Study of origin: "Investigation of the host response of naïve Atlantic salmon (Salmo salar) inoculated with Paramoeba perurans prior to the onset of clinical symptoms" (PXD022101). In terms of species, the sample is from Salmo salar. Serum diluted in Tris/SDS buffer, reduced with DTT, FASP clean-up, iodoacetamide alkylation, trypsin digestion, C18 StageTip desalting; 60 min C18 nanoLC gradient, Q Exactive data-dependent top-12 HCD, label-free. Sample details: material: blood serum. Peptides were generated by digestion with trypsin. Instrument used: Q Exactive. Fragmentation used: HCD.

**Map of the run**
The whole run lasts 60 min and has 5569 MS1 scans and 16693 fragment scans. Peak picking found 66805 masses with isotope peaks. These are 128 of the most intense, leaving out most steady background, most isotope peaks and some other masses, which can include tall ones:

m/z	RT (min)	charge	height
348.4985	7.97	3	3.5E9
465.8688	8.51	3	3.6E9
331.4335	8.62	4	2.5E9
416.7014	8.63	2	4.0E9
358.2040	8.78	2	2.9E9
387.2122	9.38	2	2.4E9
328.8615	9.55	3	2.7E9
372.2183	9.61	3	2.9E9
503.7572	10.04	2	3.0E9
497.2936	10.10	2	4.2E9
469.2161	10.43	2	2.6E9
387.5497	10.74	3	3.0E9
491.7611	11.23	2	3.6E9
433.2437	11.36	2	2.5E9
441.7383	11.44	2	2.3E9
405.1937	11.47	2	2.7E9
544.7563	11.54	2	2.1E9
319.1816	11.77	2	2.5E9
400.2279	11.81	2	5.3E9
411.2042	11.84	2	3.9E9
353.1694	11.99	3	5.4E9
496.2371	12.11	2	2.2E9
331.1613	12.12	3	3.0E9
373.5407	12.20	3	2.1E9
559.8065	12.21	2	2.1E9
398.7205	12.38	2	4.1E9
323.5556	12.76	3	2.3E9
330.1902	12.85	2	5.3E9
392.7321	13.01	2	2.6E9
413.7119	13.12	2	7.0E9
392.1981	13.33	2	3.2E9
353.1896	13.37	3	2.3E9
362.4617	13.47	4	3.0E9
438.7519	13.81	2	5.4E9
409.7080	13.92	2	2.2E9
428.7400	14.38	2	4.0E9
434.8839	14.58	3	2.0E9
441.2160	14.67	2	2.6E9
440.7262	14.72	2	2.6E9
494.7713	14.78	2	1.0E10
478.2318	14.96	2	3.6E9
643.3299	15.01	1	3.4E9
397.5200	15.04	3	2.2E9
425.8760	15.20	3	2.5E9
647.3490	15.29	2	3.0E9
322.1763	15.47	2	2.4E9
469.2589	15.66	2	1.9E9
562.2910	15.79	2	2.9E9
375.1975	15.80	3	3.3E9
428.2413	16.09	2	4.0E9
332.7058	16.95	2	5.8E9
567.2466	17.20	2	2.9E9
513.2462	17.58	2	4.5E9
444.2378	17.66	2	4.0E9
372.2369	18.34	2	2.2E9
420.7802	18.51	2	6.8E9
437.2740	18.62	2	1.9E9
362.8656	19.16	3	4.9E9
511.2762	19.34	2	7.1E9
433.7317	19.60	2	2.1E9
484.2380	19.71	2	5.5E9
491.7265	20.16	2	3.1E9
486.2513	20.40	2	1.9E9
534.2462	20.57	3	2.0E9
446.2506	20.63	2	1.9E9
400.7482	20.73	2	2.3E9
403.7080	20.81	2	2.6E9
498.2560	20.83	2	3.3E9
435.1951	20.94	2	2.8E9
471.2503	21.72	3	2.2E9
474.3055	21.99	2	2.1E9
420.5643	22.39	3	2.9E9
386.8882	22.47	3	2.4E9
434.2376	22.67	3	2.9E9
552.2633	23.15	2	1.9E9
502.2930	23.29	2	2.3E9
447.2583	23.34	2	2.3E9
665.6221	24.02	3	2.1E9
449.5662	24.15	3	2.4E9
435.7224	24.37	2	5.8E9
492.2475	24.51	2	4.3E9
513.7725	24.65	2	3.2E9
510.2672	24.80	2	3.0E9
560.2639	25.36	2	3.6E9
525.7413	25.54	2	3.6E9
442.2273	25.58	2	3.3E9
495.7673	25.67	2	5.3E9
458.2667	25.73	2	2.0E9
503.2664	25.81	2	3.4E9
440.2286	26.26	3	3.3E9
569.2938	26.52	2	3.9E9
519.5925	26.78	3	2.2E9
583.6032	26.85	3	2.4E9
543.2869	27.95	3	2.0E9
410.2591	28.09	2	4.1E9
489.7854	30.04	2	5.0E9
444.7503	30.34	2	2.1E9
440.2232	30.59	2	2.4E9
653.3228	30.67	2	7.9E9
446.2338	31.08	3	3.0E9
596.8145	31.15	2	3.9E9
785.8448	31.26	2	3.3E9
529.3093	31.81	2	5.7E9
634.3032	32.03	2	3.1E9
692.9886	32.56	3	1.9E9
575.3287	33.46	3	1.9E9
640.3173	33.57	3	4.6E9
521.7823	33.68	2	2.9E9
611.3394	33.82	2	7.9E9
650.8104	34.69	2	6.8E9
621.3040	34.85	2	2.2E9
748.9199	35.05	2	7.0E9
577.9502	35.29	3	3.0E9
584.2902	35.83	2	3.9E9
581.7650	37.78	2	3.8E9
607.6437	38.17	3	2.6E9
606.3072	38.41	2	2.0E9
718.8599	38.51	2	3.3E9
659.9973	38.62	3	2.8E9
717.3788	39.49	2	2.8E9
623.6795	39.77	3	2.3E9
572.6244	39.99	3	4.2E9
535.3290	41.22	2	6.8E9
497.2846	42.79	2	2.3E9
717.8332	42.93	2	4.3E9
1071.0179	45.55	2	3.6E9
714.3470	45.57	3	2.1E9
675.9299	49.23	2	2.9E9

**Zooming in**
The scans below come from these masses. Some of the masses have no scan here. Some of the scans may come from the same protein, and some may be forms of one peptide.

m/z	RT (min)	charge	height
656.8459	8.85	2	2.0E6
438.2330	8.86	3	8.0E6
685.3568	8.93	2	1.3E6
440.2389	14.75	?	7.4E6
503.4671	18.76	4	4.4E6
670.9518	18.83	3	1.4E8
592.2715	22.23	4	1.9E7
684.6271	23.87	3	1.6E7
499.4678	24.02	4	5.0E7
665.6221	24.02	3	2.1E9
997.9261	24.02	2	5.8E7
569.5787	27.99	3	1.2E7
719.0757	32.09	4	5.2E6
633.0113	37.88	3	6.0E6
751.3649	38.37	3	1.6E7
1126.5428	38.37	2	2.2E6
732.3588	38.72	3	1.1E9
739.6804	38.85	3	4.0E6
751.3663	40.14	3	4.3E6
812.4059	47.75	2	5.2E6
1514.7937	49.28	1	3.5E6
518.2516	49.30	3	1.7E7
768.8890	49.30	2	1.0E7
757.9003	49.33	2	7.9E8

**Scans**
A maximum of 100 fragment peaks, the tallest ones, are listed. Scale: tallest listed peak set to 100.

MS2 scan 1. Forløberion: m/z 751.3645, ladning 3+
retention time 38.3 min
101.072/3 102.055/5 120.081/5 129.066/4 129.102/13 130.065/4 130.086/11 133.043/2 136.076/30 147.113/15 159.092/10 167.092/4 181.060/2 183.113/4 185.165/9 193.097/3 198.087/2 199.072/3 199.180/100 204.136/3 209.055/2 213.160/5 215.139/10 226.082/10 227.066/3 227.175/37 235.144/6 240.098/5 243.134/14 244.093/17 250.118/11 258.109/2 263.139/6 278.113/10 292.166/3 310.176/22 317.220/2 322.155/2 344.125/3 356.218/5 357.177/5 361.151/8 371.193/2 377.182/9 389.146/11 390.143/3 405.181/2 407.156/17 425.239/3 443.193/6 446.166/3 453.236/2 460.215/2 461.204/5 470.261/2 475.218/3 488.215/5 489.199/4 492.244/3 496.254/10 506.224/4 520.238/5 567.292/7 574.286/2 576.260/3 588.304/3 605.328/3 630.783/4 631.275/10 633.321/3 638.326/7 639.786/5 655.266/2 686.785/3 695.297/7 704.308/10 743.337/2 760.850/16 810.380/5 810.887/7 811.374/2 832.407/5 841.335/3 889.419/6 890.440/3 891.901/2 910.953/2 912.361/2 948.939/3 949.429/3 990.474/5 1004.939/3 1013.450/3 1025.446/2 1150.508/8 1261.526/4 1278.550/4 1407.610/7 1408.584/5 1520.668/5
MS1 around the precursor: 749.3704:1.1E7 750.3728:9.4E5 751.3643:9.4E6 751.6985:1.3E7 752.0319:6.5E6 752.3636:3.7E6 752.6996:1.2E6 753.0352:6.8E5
Ion assignments: 147.113 = y1; 310.176 = y2; 496.254 = y3; 567.292 = y4; 638.326 = y5; 832.407 = y6; 889.419 = y7; 990.474 = y8; 1150.508 = y9; 1278.550 = y10; 639.786 = y10^2+; 1407.610 = y11; 704.308 = y11^2+; 760.850 = y12^2+; 810.380 = y13^2+; 948.939 = y15^2+; 1013.450 = y16^2+; 227.175 = b2; 356.218 = b3; 470.261 = b4; 633.321 = b5; 129.102 = y1-18; 130.086 = y1-17; 292.166 = y2-18; 1261.526 = y10-17; 630.783 = y10-18^2+; 631.275 = y10-17^2+; 695.297 = y11-18^2+; 1004.939 = y16-17^2+; 453.236 = b4-17; 199.180 = a2; 605.328 = a5; 185.165 = internal-VI-28; 213.160 = internal-VI; 215.139 = internal-LE-28; 226.082 = internal-EN-18; 235.144 = internal-YV-28; 240.098 = internal-EQ-18; 243.134 = internal-LE; 244.093 = internal-EN; 250.118 = internal-NY-28; 258.109 = internal-EQ; 263.139 = internal-YV; 278.113 = internal-NY; 357.177 = internal-LEN; 371.193 = internal-IEQ; 377.182 = internal-NYV; 389.146 = internal-ENY-18; 390.143 = internal-QC(cam)T; 407.156 = internal-ENY; 506.224 = internal-ENYV; 520.238 = internal-LENY; 101.072 = immonium Q; 102.055 = immonium E; 133.043 = immonium C(cam); 136.076 = immonium Y; 159.092 = immonium W; 810.887 = y13^2+ 13C
Possible sequences:
1) LLENYVIEQC(cam)TGH(cam)AAWYK: 90%
From: Lectin (LOC106597314, A0A1S3QVR5)

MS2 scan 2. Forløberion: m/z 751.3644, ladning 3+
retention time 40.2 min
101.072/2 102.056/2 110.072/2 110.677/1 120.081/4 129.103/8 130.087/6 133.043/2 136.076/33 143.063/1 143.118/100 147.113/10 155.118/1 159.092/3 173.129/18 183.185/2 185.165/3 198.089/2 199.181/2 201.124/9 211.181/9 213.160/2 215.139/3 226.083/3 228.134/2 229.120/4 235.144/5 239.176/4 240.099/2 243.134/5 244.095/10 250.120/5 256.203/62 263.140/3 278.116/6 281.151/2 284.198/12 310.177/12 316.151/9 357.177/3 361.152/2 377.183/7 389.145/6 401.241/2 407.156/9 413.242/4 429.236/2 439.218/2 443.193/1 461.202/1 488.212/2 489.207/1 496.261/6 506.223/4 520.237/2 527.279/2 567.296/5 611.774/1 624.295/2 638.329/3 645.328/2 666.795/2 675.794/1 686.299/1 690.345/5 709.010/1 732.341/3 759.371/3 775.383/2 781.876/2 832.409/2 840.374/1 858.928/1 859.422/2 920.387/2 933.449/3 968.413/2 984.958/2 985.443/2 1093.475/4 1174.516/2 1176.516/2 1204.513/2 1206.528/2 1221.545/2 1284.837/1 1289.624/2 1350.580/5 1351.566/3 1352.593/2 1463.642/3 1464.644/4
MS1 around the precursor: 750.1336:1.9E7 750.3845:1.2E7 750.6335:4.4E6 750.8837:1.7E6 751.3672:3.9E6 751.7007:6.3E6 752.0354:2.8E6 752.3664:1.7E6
Same precursor as scan 1, but 2 min later. A modification may sit on another residue here, which would move the fragments between the two sites. Shared peaks include that scan's y1, y2, y3, y4 and y5.
Ion assignments: 147.113 = y1; 310.177 = y2; 496.261 = y3; 567.296 = y4; 638.329 = y5; 775.383 = y6; 832.409 = y7; 933.449 = y8; 1093.475 = y9; 1221.545 = y10; 1350.580 = y11; 675.794 = y11^2+; 732.341 = y12^2+; 781.876 = y13^2+; 984.958 = y16^2+; 284.198 = b2; 413.242 = b3; 527.279 = b4; 690.345 = b5; 129.103 = y1-18; 130.087 = y1-17; 1204.513 = y10-17; 666.795 = y11-18^2+; 143.118 = a1; 256.203 = a2; 185.165 = internal-VI-28; 213.160 = internal-VI; 215.139 = internal-LE-28; 226.083 = internal-EN-18; 235.144 = internal-YV-28; 243.134 = internal-LE; 244.095 = internal-EN; 250.120 = internal-NY-28; 263.140 = internal-YV; 278.116 = internal-NY; 357.177 = internal-LEN; 377.183 = internal-NYV; 389.145 = internal-ENY-18; 407.156 = internal-ENY; 506.223 = internal-ENYV; 520.237 = internal-LENY; 101.072 = immonium Q; 102.056 = immonium E; 110.072 = immonium H; 133.043 = immonium C(cam); 136.076 = immonium Y; 159.092 = immonium W
Possible sequences:
1) (cam)-LLENYVIEQC(cam)TGHAAWYK: 70%
2) something else: 30%
From: Lectin (LOC106597314, A0A1S3QVR5), if the peptide is right

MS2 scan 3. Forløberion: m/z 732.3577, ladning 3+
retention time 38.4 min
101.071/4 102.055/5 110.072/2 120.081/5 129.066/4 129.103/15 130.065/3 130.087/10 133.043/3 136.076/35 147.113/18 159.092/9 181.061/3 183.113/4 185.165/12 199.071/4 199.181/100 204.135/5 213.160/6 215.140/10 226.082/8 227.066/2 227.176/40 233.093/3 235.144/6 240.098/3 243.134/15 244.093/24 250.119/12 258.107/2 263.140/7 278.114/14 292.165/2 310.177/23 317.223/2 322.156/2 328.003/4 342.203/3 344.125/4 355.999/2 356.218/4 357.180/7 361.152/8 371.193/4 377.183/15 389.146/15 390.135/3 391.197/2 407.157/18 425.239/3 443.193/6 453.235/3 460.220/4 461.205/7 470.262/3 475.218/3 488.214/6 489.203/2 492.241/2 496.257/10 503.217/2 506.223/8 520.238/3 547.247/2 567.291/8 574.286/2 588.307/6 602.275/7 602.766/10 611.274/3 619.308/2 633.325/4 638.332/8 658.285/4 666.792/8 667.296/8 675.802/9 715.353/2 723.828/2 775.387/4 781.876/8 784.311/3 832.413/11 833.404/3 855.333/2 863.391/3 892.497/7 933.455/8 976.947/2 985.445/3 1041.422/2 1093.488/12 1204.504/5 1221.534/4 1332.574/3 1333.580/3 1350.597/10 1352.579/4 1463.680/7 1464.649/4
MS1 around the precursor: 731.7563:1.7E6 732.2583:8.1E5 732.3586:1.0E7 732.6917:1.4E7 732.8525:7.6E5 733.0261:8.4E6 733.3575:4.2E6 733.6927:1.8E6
Relative to scan 1, this peptide measures about 57.02 Da lighter. Recurring here: that scan's b3, b4, b5, y1, y2, y3, y4 and y5. Shifted by that mass: that scan's y6 to 775.387, y7 to 832.413, y8 to 933.455, y9 to 1093.488, y10 to 1221.534.
Ion assignments: 147.113 = y1; 310.177 = y2; 496.257 = y3; 567.291 = y4; 638.332 = y5; 775.387 = y6; 832.413 = y7; 933.455 = y8; 1093.488 = y9; 547.247 = y9^2+; 1221.534 = y10; 611.274 = y10^2+; 1350.597 = y11; 675.802 = y11^2+; 1463.680 = y12; 781.876 = y13^2+; 863.391 = y14^2+; 227.176 = b2; 356.218 = b3; 470.262 = b4; 633.325 = b5; 129.103 = y1-18; 130.087 = y1-17; 292.165 = y2-18; 1204.504 = y10-17; 602.275 = y10-18^2+; 602.766 = y10-17^2+; 1332.574 = y11-18; 1333.580 = y11-17; 666.792 = y11-18^2+; 667.296 = y11-17^2+; 723.828 = y12-17^2+; 453.235 = b4-17; 715.353 = b6-17; 199.181 = a2; 185.165 = internal-VI-28; 213.160 = internal-VI; 215.140 = internal-LE-28; 226.082 = internal-EN-18; 235.144 = internal-YV-28; 240.098 = internal-EQ-18; 243.134 = internal-LE; 244.093 = internal-EN; 250.119 = internal-NY-28; 258.107 = internal-EQ; 263.140 = internal-YV; 278.114 = internal-NY; 342.203 = internal-VIE; 357.180 = internal-LEN; 371.193 = internal-IEQ; 377.183 = internal-NYV; 389.146 = internal-ENY-18; 407.157 = internal-ENY; 506.223 = internal-ENYV; 520.238 = internal-LENY; 101.071 = immonium Q; 102.055 = immonium E; 110.072 = immonium H; 133.043 = immonium C(cam); 136.076 = immonium Y; 159.092 = immonium W
Possible sequences:
1) LLENYVIEQC(cam)TGHAAWYK: 99%
From: Lectin (LOC106597314, A0A1S3QVR5)

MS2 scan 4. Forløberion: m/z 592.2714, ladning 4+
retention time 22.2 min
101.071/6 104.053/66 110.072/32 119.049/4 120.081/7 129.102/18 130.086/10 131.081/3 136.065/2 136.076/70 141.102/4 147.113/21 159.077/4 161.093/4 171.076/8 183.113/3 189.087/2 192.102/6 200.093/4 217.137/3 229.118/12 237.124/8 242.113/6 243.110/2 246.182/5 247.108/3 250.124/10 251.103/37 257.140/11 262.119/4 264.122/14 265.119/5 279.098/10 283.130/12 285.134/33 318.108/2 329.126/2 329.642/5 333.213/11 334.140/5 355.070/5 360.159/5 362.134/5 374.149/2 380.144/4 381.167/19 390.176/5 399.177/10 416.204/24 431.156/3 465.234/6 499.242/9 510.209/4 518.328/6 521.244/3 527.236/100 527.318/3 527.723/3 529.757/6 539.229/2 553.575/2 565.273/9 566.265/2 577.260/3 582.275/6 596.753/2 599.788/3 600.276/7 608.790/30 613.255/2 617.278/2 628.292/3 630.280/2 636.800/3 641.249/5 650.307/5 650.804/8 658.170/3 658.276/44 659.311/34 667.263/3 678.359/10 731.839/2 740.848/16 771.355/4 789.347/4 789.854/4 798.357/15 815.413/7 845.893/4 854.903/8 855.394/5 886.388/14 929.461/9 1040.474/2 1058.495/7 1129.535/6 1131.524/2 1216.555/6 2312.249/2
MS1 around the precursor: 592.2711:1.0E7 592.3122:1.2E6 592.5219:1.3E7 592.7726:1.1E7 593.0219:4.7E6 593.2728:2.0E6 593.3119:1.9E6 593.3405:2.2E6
Ion assignments: 147.113 = y1; 246.182 = y2; 333.213 = y3; 518.328 = y4; 678.359 = y5; 815.413 = y6; 929.461 = y7; 465.234 = y7^2+; 1058.495 = y8; 529.757 = y8^2+; 1129.535 = y9; 565.273 = y9^2+; 608.790 = y10^2+; 659.311 = y11^2+; 740.848 = y12^2+; 798.357 = y13^2+; 854.903 = y14^2+; 285.134 = b2; 399.177 = b3; 200.093 = b3^2+; 527.236 = b4; 264.122 = b4^2+; 658.276 = b5; 329.642 = b5^2+; 771.355 = b6; 886.388 = b7; 129.102 = y1-18; 130.086 = y1-17; 521.244 = y8-17^2+; 599.788 = y10-18^2+; 600.276 = y10-17^2+; 650.307 = y11-18^2+; 650.804 = y11-17^2+; 731.839 = y12-18^2+; 789.347 = y13-18^2+; 789.854 = y13-17^2+; 845.893 = y14-18^2+; 381.167 = b3-18; 510.209 = b4-17; 641.249 = b5-17; 257.140 = a2; 499.242 = a4; 630.280 = a5; 131.081 = internal-SA-28; 159.077 = internal-SA; 161.093 = internal-TS-28; 171.076 = internal-TS-18; 189.087 = internal-TS; 229.118 = internal-LD; 237.124 = internal-YT-28; 243.110 = internal-NQ; 247.108 = internal-YT-18; 251.103 = internal-DY-28; 262.119 = internal-FN; 265.119 = internal-YT; 279.098 = internal-DY; 360.159 = internal-MLD; 362.134 = internal-DYT-18; 374.149 = internal-NQM; 380.144 = internal-DYT; 390.176 = internal-FNQ; 101.071 = immonium Q; 104.053 = immonium M; 110.072 = immonium H; 120.081 = immonium F; 136.076 = immonium Y
Possible sequences:
1) HFNQMLDYTSAENHC(cam)K(cam)SVK: 90%
From: Lectin (LOC106597314, A0A1S3QVR5)

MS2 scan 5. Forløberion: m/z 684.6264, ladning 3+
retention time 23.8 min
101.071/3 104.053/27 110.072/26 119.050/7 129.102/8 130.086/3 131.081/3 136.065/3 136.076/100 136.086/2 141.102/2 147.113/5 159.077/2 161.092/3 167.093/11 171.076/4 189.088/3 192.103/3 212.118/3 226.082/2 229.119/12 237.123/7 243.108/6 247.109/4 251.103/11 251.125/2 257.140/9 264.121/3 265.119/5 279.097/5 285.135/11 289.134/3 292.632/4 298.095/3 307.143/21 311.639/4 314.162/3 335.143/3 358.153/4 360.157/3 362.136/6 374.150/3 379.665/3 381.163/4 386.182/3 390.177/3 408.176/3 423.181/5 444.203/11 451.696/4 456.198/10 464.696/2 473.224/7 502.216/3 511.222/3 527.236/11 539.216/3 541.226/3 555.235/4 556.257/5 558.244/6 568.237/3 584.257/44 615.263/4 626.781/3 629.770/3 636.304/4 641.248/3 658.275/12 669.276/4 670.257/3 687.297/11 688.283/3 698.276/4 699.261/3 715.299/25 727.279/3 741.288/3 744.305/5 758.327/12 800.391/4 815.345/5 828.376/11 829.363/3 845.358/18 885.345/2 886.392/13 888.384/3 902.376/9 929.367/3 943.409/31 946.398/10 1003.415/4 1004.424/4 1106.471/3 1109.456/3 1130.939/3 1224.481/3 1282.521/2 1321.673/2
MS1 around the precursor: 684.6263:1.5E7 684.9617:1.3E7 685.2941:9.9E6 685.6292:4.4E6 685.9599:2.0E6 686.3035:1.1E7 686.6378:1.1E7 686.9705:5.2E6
Ion assignments: 147.113 = y1; 307.143 = y2; 444.203 = y3; 558.244 = y4; 687.297 = y5; 758.327 = y6; 379.665 = y6^2+; 845.358 = y7; 423.181 = y7^2+; 946.398 = y8; 1109.456 = y9; 555.235 = y9^2+; 1224.481 = y10; 456.198 = b3; 584.257 = b4; 292.632 = b4^2+; 715.299 = b5; 358.153 = b5^2+; 828.376 = b6; 943.409 = b7; 1106.471 = b8; 129.102 = y1-18; 130.086 = y1-17; 289.134 = y2-18; 541.226 = y4-17; 669.276 = y5-18; 670.257 = y5-17; 335.143 = y5-18^2+; 741.288 = y6-17; 929.367 = y8-17; 464.696 = y8-18^2+; 698.276 = b5-17; 167.093 = a1; 314.162 = a2; 800.391 = a6; 131.081 = internal-SA-28; 159.077 = internal-SA; 161.092 = internal-TS-28; 171.076 = internal-TS-18; 189.088 = internal-TS; 229.119 = internal-LD; 237.123 = internal-YT-28; 243.108 = internal-NQ; 247.109 = internal-YT-18; 251.103 = internal-DY-28; 265.119 = internal-YT; 279.097 = internal-DY; 298.095 = internal-HC(cam); 360.157 = internal-MLD; 374.150 = internal-NQM; 390.177 = internal-FNQ; 101.071 = immonium Q; 104.053 = immonium M; 110.072 = immonium H; 136.076 = immonium Y
Possible sequences:
1) (cam)-HFNQMLDYTSAENHC(cam)K: 40%
2) H(cam)FNQMLDYTSAENHC(cam)K: 15%
3) something else: 45%
From: Lectin (LOC106597314, A0A1S3QVR5), if the peptide is right

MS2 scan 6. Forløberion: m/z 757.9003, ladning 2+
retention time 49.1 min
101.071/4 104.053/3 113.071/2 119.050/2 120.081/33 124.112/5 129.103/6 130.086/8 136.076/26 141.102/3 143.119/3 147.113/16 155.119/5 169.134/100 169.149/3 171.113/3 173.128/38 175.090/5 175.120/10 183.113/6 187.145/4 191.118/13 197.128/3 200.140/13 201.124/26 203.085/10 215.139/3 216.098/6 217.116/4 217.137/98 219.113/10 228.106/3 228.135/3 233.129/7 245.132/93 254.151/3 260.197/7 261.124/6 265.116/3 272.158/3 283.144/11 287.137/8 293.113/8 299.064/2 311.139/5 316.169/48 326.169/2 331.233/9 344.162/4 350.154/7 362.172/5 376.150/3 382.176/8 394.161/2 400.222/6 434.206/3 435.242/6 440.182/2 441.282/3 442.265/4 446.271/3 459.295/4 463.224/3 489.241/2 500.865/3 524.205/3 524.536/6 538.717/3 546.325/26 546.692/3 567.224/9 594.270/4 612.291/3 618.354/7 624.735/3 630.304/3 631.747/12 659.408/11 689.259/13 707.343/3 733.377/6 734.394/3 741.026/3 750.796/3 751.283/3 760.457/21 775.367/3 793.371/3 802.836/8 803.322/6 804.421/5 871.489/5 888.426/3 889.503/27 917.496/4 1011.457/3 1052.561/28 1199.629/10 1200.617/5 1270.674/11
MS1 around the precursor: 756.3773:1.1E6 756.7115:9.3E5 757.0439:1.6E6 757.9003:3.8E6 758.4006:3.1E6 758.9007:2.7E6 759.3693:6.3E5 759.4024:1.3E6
Ion assignments: 147.113 = y1; 260.197 = y2; 331.233 = y3; 459.295 = y4; 546.325 = y5; 659.408 = y6; 760.457 = y7; 889.503 = y8; 1052.561 = y9; 1199.629 = y10; 1270.674 = y11; 245.132 = b2; 316.169 = b3; 129.103 = y1-18; 130.086 = y1-17; 441.282 = y4-18; 442.265 = y4-17; 871.489 = y8-18; 217.137 = a2; 173.128 = internal-IS-28; 175.090 = internal-MA-28; 183.113 = internal-IS-18; 187.145 = internal-TI-28; 191.118 = internal-AF-28; 197.128 = internal-TI-18; 201.124 = internal-IS; 203.085 = internal-MA; 215.139 = internal-TI; 216.098 = internal-SQ; 219.113 = internal-AF; 265.116 = internal-YE-28; 283.144 = internal-FY-28; 287.137 = internal-SQA; 293.113 = internal-YE; 311.139 = internal-FY; 350.154 = internal-MAF; 376.150 = internal-YET-18; 382.176 = internal-AFY; 394.161 = internal-YET; 400.222 = internal-ISQA; 440.182 = internal-FYE; 101.071 = immonium Q; 104.053 = immonium M; 120.081 = immonium F; 136.076 = immonium Y
Possible sequences:
1) LMAFYETISQAIK: 99%
From: Apolipoprotein A-I (APOA1, B5XBH3)

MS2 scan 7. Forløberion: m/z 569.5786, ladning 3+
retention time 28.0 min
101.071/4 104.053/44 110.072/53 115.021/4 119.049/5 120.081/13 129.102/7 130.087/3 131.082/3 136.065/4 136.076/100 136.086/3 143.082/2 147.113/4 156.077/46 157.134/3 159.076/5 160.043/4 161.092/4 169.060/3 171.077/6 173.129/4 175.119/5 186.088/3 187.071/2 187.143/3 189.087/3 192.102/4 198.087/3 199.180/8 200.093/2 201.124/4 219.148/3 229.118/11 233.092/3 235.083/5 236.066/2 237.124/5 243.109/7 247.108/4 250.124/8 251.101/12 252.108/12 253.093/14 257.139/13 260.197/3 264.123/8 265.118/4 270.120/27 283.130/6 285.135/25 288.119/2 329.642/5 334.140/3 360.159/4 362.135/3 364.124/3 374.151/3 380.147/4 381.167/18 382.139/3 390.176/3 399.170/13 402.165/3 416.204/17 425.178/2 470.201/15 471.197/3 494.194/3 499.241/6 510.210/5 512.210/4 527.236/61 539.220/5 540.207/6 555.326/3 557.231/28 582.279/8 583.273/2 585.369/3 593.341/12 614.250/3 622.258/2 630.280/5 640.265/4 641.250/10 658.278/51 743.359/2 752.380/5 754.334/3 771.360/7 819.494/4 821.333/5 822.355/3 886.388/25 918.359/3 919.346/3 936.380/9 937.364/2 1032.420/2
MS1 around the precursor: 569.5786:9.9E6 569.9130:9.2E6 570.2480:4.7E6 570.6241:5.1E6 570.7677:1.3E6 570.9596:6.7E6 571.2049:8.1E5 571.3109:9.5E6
Compared with scan 4, this peptide measures about 659.34 Da lighter. Recurring here: that scan's b2, b3^2+, b4, b4^2+, b5, b5^2+, b6 and b7. Moved by the same mass: scan 4's y7 to 270.120 (y2 here), y9 to 470.201 (y4 here).
Ion assignments: 156.077 = y1; 270.120 = y2; 470.201 = y4; 557.231 = y5; 821.333 = y7; 936.380 = y8; 285.135 = b2; 200.093 = b3^2+; 527.236 = b4; 264.123 = b4^2+; 658.278 = b5; 329.642 = b5^2+; 771.360 = b6; 886.388 = b7; 252.108 = y2-18; 253.093 = y2-17; 382.139 = y3-17; 539.220 = y5-18; 540.207 = y5-17; 402.165 = y7-18^2+; 918.359 = y8-18; 919.346 = y8-17; 381.167 = b3-18; 510.210 = b4-17; 640.265 = b5-18; 641.250 = b5-17; 754.334 = b6-17; 1032.420 = b8-17; 257.139 = a2; 499.241 = a4; 630.280 = a5; 131.082 = internal-SA-28; 159.076 = internal-SA; 161.092 = internal-TS-28; 171.077 = internal-TS-18; 189.087 = internal-TS; 201.124 = internal-LD-28; 229.118 = internal-LD; 237.124 = internal-YT-28; 243.109 = internal-NQ; 247.108 = internal-YT-18; 265.118 = internal-YT; 288.119 = internal-SAE; 360.159 = internal-MLD; 362.135 = internal-DYT-18; 374.151 = internal-NQM; 380.147 = internal-DYT; 390.176 = internal-FNQ; 101.071 = immonium Q; 104.053 = immonium M; 110.072 = immonium H; 120.081 = immonium F; 136.076 = immonium Y
Possible sequences:
1) HFNQMLDYTSAENH: 99%
From: Lectin (LOC106597314, A0A1S3QVR5)

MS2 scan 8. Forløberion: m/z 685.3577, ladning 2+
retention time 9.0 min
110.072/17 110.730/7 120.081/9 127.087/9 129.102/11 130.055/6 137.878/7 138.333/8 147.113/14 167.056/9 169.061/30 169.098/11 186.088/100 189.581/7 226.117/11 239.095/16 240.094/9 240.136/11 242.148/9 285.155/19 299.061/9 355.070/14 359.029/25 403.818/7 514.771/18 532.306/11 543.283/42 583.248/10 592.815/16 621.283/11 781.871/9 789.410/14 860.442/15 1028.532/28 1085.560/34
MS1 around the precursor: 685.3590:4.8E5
Ion assignments: 147.113 = y1; 532.306 = y4; 789.410 = y6; 860.442 = y7; 1028.532 = y9; 514.771 = y9^2+; 1085.560 = y10; 543.283 = y10^2+; 592.815 = y11^2+; 186.088 = b2; 285.155 = b3; 129.102 = y1-18; 169.061 = b2-17; 169.098 = internal-PA; 226.117 = internal-GPA; 240.136 = internal-PAA
Possible sequences:
1) GQVGPAAEQAK(cam)EK: 65%
2) GQVGPAAEQAKE(cam)K: 5%
3) something else: 30%
From: Apolipoprotein A-I (APOA1, B5XBH3), if the peptide is right

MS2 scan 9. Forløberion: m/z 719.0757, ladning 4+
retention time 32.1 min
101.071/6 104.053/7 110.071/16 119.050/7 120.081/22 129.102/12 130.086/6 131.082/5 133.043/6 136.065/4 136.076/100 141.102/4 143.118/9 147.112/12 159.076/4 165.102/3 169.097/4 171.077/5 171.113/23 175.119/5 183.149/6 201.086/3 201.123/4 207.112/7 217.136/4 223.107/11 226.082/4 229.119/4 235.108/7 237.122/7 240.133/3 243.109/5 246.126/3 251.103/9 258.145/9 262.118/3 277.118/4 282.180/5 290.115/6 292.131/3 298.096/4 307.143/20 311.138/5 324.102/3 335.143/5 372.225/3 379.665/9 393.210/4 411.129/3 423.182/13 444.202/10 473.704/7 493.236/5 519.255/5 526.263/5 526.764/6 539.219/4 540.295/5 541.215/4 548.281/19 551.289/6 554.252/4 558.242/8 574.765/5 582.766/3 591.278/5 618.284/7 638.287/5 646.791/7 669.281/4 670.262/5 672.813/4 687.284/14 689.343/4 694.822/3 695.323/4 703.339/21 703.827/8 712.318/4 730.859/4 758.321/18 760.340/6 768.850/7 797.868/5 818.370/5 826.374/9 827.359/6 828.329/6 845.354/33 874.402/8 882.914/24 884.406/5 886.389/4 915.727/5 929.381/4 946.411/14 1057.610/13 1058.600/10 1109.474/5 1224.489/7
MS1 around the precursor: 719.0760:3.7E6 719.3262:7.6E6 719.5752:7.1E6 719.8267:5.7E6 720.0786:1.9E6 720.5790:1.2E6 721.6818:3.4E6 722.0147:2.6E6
Ion assignments: 147.112 = y1; 307.143 = y2; 444.202 = y3; 558.242 = y4; 687.284 = y5; 758.321 = y6; 379.665 = y6^2+; 845.354 = y7; 423.182 = y7^2+; 946.411 = y8; 473.704 = y8^2+; 1109.474 = y9; 1224.489 = y10; 669.281 = y11^2+; 929.381 = y15^2+; 818.370 = y19^3+; 171.113 = b2; 258.145 = b3; 703.339 = b11^2+; 768.850 = b12^2+; 882.914 = b14^2+; 129.102 = y1-18; 130.086 = y1-17; 290.115 = y2-17; 541.215 = y4-17; 670.262 = y5-17; 335.143 = y5-18^2+; 828.329 = y7-17; 240.133 = b3-18; 694.822 = b11-17^2+; 760.340 = b12-17^2+; 874.402 = b14-17^2+; 143.118 = a2; 131.082 = internal-SA-28; 159.076 = internal-SA; 201.086 = internal-AE; 201.123 = internal-LD-28; 223.107 = internal-SY-28; 229.119 = internal-LD; 243.109 = internal-NQ; 251.103 = internal-SY; 262.118 = internal-FN; 298.096 = internal-HC(cam); 324.102 = internal-YC(cam); 411.129 = internal-SYC(cam); 101.071 = immonium Q; 104.053 = immonium M; 110.071 = immonium H; 120.081 = immonium F; 133.043 = immonium C(cam); 136.076 = immonium Y; 695.323 = b11-17^2+ 13C
Possible sequences:
1) LGSYC(cam)IK(cam)HFNQMLDYTSAENHC(cam)K: 40%
2) LGSYC(cam)IKH(cam)FNQMLDYTSAENHC(cam)K: 30%
3) something else: 30%
From: Lectin (LOC106597314, A0A1S3QVR5), if the peptide is right

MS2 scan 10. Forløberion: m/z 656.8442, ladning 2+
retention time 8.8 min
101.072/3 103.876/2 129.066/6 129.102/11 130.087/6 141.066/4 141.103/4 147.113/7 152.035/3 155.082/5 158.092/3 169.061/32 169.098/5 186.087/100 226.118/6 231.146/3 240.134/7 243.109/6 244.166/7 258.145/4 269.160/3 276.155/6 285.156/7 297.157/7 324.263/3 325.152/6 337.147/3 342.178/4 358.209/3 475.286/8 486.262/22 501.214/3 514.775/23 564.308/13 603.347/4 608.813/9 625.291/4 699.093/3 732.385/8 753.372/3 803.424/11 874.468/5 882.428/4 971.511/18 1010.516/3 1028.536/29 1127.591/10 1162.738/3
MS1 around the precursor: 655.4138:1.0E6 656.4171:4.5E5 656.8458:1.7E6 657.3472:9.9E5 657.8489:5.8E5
Ion assignments: 147.113 = y1; 276.155 = y2; 475.286 = y4; 603.347 = y5; 732.385 = y6; 803.424 = y7; 874.468 = y8; 971.511 = y9; 486.262 = y9^2+; 1028.536 = y10; 514.775 = y10^2+; 1127.591 = y11; 564.308 = y11^2+; 186.087 = b2; 285.156 = b3; 342.178 = b4; 129.102 = y1-18; 130.087 = y1-17; 258.145 = y2-18; 1010.516 = y10-18; 169.061 = b2-17; 325.152 = b4-17; 158.092 = a2; 141.103 = internal-PA-28; 155.082 = internal-GP; 169.098 = internal-PA; 226.118 = internal-GPA; 240.134 = internal-PAA; 297.157 = internal-GPAA; 101.072 = immonium Q
Possible sequences:
1) GQVGPAAEQAKEK: 99%
From: Apolipoprotein A-I (APOA1, B5XBH3)

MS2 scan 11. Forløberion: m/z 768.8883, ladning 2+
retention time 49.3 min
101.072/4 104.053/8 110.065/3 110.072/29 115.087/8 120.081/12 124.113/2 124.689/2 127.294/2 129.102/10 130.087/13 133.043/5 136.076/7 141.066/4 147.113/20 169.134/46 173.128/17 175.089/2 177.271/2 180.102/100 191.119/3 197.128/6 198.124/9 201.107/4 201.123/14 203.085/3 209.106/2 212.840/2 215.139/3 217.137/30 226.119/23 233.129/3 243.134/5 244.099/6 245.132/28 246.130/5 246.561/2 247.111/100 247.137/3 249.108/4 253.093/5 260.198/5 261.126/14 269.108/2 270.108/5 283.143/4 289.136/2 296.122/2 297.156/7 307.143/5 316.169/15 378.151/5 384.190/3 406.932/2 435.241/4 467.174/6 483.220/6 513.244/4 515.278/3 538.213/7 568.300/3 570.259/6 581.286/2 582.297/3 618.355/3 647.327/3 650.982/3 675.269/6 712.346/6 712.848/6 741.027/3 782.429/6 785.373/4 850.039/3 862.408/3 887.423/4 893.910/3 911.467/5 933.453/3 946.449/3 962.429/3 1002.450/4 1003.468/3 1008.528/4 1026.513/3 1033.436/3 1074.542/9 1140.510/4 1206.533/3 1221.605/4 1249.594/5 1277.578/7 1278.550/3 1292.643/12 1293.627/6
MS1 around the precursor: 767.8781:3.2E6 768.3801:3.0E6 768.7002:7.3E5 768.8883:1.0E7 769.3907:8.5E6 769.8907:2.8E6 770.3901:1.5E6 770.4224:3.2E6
Ion assignments: none
Possible sequences: no reliable match

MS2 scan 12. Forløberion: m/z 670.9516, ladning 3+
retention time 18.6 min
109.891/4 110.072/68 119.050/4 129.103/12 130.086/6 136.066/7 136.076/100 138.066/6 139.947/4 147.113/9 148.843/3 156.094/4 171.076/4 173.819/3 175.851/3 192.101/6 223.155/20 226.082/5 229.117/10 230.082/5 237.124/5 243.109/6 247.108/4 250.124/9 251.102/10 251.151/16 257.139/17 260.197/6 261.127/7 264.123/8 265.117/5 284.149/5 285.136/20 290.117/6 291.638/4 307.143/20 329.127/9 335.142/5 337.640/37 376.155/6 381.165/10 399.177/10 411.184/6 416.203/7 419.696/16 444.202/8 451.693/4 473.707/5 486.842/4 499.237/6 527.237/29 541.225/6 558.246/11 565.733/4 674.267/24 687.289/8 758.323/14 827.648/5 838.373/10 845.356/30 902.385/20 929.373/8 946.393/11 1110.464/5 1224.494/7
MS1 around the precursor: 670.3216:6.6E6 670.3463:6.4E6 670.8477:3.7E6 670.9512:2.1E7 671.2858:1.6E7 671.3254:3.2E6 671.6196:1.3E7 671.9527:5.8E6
Against scan 7, the neutral mass is about 304.12 Da heavier. Shared peaks include that scan's b2, b4 and b4^2+.
Ion assignments: 147.113 = y1; 307.143 = y2; 444.202 = y3; 558.246 = y4; 687.289 = y5; 758.323 = y6; 845.356 = y7; 946.393 = y8; 473.707 = y8^2+; 1224.494 = y10; 285.136 = b2; 399.177 = b3; 527.237 = b4; 264.123 = b4^2+; 674.267 = b5; 337.640 = b5^2+; 902.385 = b7; 451.693 = b7^2+; 129.103 = y1-18; 130.086 = y1-17; 290.117 = y2-17; 541.225 = y4-17; 335.142 = y5-18^2+; 929.373 = y8-17; 381.165 = b3-18; 329.127 = b5-17^2+; 257.139 = a2; 499.237 = a4; 229.117 = internal-LD; 237.124 = internal-YT-28; 243.109 = internal-NQ; 247.108 = internal-YT-18; 261.127 = internal-M(ox)L; 265.117 = internal-YT; 376.155 = internal-M(ox)LD; 110.072 = immonium H; 136.076 = immonium Y
Possible sequences:
1) HFNQM(ox)LDYTSAENHC(cam)K: 99%
From: Lectin (LOC106597314, A0A1S3QVR5)

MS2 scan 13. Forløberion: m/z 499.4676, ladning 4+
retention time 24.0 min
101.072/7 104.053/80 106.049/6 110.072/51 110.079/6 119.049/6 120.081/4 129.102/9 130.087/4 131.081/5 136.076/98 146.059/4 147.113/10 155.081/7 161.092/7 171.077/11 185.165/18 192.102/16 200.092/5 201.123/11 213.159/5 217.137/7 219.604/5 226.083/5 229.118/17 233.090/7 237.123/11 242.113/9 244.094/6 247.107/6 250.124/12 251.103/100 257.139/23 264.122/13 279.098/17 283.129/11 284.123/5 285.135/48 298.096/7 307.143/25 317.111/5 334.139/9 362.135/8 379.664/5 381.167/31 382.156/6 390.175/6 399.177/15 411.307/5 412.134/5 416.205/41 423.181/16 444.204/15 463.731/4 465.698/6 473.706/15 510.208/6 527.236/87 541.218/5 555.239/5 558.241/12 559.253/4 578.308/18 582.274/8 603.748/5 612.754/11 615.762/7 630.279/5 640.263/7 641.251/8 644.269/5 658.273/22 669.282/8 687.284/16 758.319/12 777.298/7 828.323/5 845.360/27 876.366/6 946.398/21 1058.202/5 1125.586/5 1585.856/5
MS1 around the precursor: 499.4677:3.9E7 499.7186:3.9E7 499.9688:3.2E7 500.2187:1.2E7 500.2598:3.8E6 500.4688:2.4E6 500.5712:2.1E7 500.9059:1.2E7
Relative to scan 12, the neutral mass is about 15.99 Da lighter. Recurring here: scan 12's y2, y3, y4, y5, y6, y7, y8 and y8^2+. Shifted by that mass: scan 12's b5 to 658.273.
Ion assignments: 147.113 = y1; 307.143 = y2; 444.204 = y3; 558.241 = y4; 687.284 = y5; 758.319 = y6; 379.664 = y6^2+; 845.360 = y7; 423.181 = y7^2+; 946.398 = y8; 473.706 = y8^2+; 555.239 = y9^2+; 612.754 = y10^2+; 669.282 = y11^2+; 285.135 = b2; 399.177 = b3; 200.092 = b3^2+; 527.236 = b4; 264.122 = b4^2+; 658.273 = b5; 129.102 = y1-18; 130.087 = y1-17; 541.218 = y4-17; 828.323 = y7-17; 603.748 = y10-18^2+; 381.167 = b3-18; 382.156 = b3-17; 510.208 = b4-17; 640.263 = b5-18; 641.251 = b5-17; 257.139 = a2; 630.279 = a5; 201.123 = internal-LD-28; 226.083 = internal-EN-18; 229.118 = internal-LD; 244.094 = internal-EN; 251.103 = internal-DY-28; 279.098 = internal-DY; 298.096 = internal-HC(cam); 390.175 = internal-FNQ; 101.072 = immonium Q; 104.053 = immonium M; 110.072 = immonium H; 120.081 = immonium F; 136.076 = immonium Y
Possible sequences:
1) HFNQMLDYTSAENHC(cam)K: 99%
From: Lectin (LOC106597314, A0A1S3QVR5)

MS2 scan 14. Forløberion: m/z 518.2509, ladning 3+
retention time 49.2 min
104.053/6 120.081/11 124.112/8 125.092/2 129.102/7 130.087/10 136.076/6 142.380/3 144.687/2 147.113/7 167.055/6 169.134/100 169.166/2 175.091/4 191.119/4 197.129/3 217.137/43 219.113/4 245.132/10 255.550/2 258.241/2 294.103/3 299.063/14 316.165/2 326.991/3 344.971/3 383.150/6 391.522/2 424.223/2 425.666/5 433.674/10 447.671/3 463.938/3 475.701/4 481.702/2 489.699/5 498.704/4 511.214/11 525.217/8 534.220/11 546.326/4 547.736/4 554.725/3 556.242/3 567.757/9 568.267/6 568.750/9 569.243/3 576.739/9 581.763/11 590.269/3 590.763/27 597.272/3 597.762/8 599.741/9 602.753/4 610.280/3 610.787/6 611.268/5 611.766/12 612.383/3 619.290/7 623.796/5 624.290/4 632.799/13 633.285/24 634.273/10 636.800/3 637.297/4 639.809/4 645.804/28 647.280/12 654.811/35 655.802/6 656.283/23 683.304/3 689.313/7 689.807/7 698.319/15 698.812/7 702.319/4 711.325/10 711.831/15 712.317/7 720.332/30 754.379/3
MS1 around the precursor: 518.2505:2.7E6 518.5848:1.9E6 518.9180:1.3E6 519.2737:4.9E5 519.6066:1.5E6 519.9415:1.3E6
Ion assignments: 147.113 = y1; 546.326 = y5; 619.290 = y10^2+; 654.811 = y11^2+; 720.332 = y12^2+; 245.132 = b2; 129.102 = y1-18; 130.087 = y1-17; 645.804 = y11-18^2+; 711.325 = y12-18^2+; 217.137 = a2; 104.053 = immonium M; 120.081 = immonium F; 136.076 = immonium Y; 711.831 = y12-18^2+ 13C
Possible sequences:
1) LMAFYETISQAIK, carrying a calcium ion in place of two protons (+37.947 Da) at an undetermined site: 25%
2) something else: 75%
From: Apolipoprotein A-I (APOA1, B5XBH3), if the peptide is right

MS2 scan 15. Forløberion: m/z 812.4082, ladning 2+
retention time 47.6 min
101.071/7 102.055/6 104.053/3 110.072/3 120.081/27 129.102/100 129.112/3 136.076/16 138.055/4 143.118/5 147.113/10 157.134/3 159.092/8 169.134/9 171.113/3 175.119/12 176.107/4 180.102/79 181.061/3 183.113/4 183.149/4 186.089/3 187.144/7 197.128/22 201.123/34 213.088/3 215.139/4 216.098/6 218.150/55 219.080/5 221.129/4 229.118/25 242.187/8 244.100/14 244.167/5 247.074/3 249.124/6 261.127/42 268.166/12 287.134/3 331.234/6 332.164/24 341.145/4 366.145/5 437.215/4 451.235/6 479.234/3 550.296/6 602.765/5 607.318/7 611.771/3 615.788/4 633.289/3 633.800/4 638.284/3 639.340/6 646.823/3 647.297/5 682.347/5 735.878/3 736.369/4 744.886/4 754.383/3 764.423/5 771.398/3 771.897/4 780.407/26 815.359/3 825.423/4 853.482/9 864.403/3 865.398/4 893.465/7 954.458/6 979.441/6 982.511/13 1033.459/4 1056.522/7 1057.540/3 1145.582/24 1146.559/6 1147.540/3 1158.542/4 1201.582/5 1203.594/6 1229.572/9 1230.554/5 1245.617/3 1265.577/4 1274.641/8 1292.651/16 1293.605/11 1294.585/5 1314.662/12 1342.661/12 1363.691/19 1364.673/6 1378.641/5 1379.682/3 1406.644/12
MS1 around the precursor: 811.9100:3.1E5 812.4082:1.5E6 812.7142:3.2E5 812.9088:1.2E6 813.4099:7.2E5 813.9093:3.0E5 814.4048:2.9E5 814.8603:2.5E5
Ion assignments: none
Possible sequences: none found

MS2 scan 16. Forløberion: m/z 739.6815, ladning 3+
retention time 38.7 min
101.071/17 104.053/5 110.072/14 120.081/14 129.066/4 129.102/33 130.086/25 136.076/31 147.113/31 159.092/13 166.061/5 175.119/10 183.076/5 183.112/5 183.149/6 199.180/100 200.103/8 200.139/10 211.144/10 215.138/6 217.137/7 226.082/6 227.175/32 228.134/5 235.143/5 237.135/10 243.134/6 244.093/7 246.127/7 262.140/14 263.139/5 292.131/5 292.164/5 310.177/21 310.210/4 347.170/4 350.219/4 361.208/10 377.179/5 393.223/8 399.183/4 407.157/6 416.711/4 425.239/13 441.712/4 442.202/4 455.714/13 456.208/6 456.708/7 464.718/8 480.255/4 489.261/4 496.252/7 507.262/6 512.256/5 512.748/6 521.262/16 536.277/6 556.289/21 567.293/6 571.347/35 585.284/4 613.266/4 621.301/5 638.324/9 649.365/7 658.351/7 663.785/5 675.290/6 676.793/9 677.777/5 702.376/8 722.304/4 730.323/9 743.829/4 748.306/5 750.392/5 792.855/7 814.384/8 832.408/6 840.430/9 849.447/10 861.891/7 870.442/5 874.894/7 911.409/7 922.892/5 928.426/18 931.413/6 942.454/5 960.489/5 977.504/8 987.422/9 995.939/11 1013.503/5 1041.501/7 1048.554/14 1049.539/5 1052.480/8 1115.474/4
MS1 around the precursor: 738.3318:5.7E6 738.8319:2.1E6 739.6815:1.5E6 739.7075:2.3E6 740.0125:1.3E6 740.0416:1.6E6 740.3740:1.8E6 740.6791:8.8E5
Against scan 3, this peptide measures about 21.97 Da heavier. Shared peaks include scan 3's b2, y1, y2, y3, y4, y5 and y7. Shifted by that mass, divided by the ion's charge: scan 3's y13^2+ to 792.855.
Ion assignments: 147.113 = y1; 310.177 = y2; 496.252 = y3; 567.293 = y4; 638.324 = y5; 832.408 = y7; 416.711 = y7^2+; 792.855 = y13^2+; 931.413 = y15^2+; 995.939 = y16^2+; 1052.480 = y17^2+; 227.175 = b2; 129.102 = y1-18; 130.086 = y1-17; 292.164 = y2-18; 621.301 = y5-17; 677.777 = y11-18^2+; 922.892 = y15-17^2+; 987.422 = y16-17^2+; 199.180 = a2; 377.179 = internal-NYV; 407.157 = internal-ENY; 101.071 = immonium Q; 110.072 = immonium H; 136.076 = immonium Y; 159.092 = immonium W
Possible sequences:
1) LLENYVIEQC(cam)TGHAAWYK plus a sodium ion in place of a proton (+21.982 Da), site not determined: 90%
From: Lectin (LOC106597314, A0A1S3QVR5)

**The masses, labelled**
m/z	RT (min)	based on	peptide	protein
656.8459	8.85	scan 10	GQVGPAAEQAKEK	APOA1
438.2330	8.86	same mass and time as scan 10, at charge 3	GQVGPAAEQAKEK	APOA1
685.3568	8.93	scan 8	GQVGPAAEQAK(cam)EK (uncertain)	APOA1, if the peptide is right
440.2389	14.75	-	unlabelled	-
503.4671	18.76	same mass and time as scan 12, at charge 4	HFNQM(ox)LDYTSAENHC(cam)K	Lectin (A0A1S3QVR5)
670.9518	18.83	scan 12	HFNQM(ox)LDYTSAENHC(cam)K	Lectin (A0A1S3QVR5)
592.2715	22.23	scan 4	HFNQMLDYTSAENHC(cam)K(cam)SVK	Lectin (A0A1S3QVR5)
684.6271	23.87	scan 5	(cam)-HFNQMLDYTSAENHC(cam)K (only a guess)	Lectin (A0A1S3QVR5), if the peptide is right
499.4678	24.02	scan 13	HFNQMLDYTSAENHC(cam)K	Lectin (A0A1S3QVR5)
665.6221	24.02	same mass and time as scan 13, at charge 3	HFNQMLDYTSAENHC(cam)K	Lectin (A0A1S3QVR5)
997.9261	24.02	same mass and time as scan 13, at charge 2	HFNQMLDYTSAENHC(cam)K	Lectin (A0A1S3QVR5)
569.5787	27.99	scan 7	HFNQMLDYTSAENH	Lectin (A0A1S3QVR5)
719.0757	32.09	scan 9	LGSYC(cam)IK(cam)HFNQMLDYTSAENHC(cam)K (only a guess)	Lectin (A0A1S3QVR5), if the peptide is right
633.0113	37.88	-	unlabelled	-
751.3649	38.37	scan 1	LLENYVIEQC(cam)TGH(cam)AAWYK	Lectin (A0A1S3QVR5)
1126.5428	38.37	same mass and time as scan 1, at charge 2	LLENYVIEQC(cam)TGH(cam)AAWYK	Lectin (A0A1S3QVR5)
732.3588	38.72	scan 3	LLENYVIEQC(cam)TGHAAWYK	Lectin (A0A1S3QVR5)
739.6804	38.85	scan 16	LLENYVIEQC(cam)TGHAAWYK plus a sodium ion in place of a proton (+21.982 Da), site not determined	Lectin (A0A1S3QVR5)
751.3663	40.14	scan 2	(cam)-LLENYVIEQC(cam)TGHAAWYK (uncertain)	Lectin (A0A1S3QVR5), if the peptide is right
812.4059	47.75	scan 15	unlabelled	-
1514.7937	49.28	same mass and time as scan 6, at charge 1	LMAFYETISQAIK	APOA1
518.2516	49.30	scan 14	LMAFYETISQAIK plus a calcium ion in place of two protons (+37.947 Da), site not determined (only a guess)	APOA1, if the peptide is right
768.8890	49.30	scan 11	unlabelled	-
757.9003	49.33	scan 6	LMAFYETISQAIK	APOA1

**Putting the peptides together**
- Scans 1, 3, 4, 7, 12, 13 and 16: 4 peptides of Lectin (LOC106597314, A0A1S3QVR5). These scans cover residues 31-48 and 56-74 of its 201 residues. Scans 2, 5 and 9 may belong here too.
- Scans 6 and 10: 2 peptides of Apolipoprotein A-I (APOA1, B5XBH3). These scans cover residues 236-261 of its 262 residues. Scans 8 and 14 may belong here too.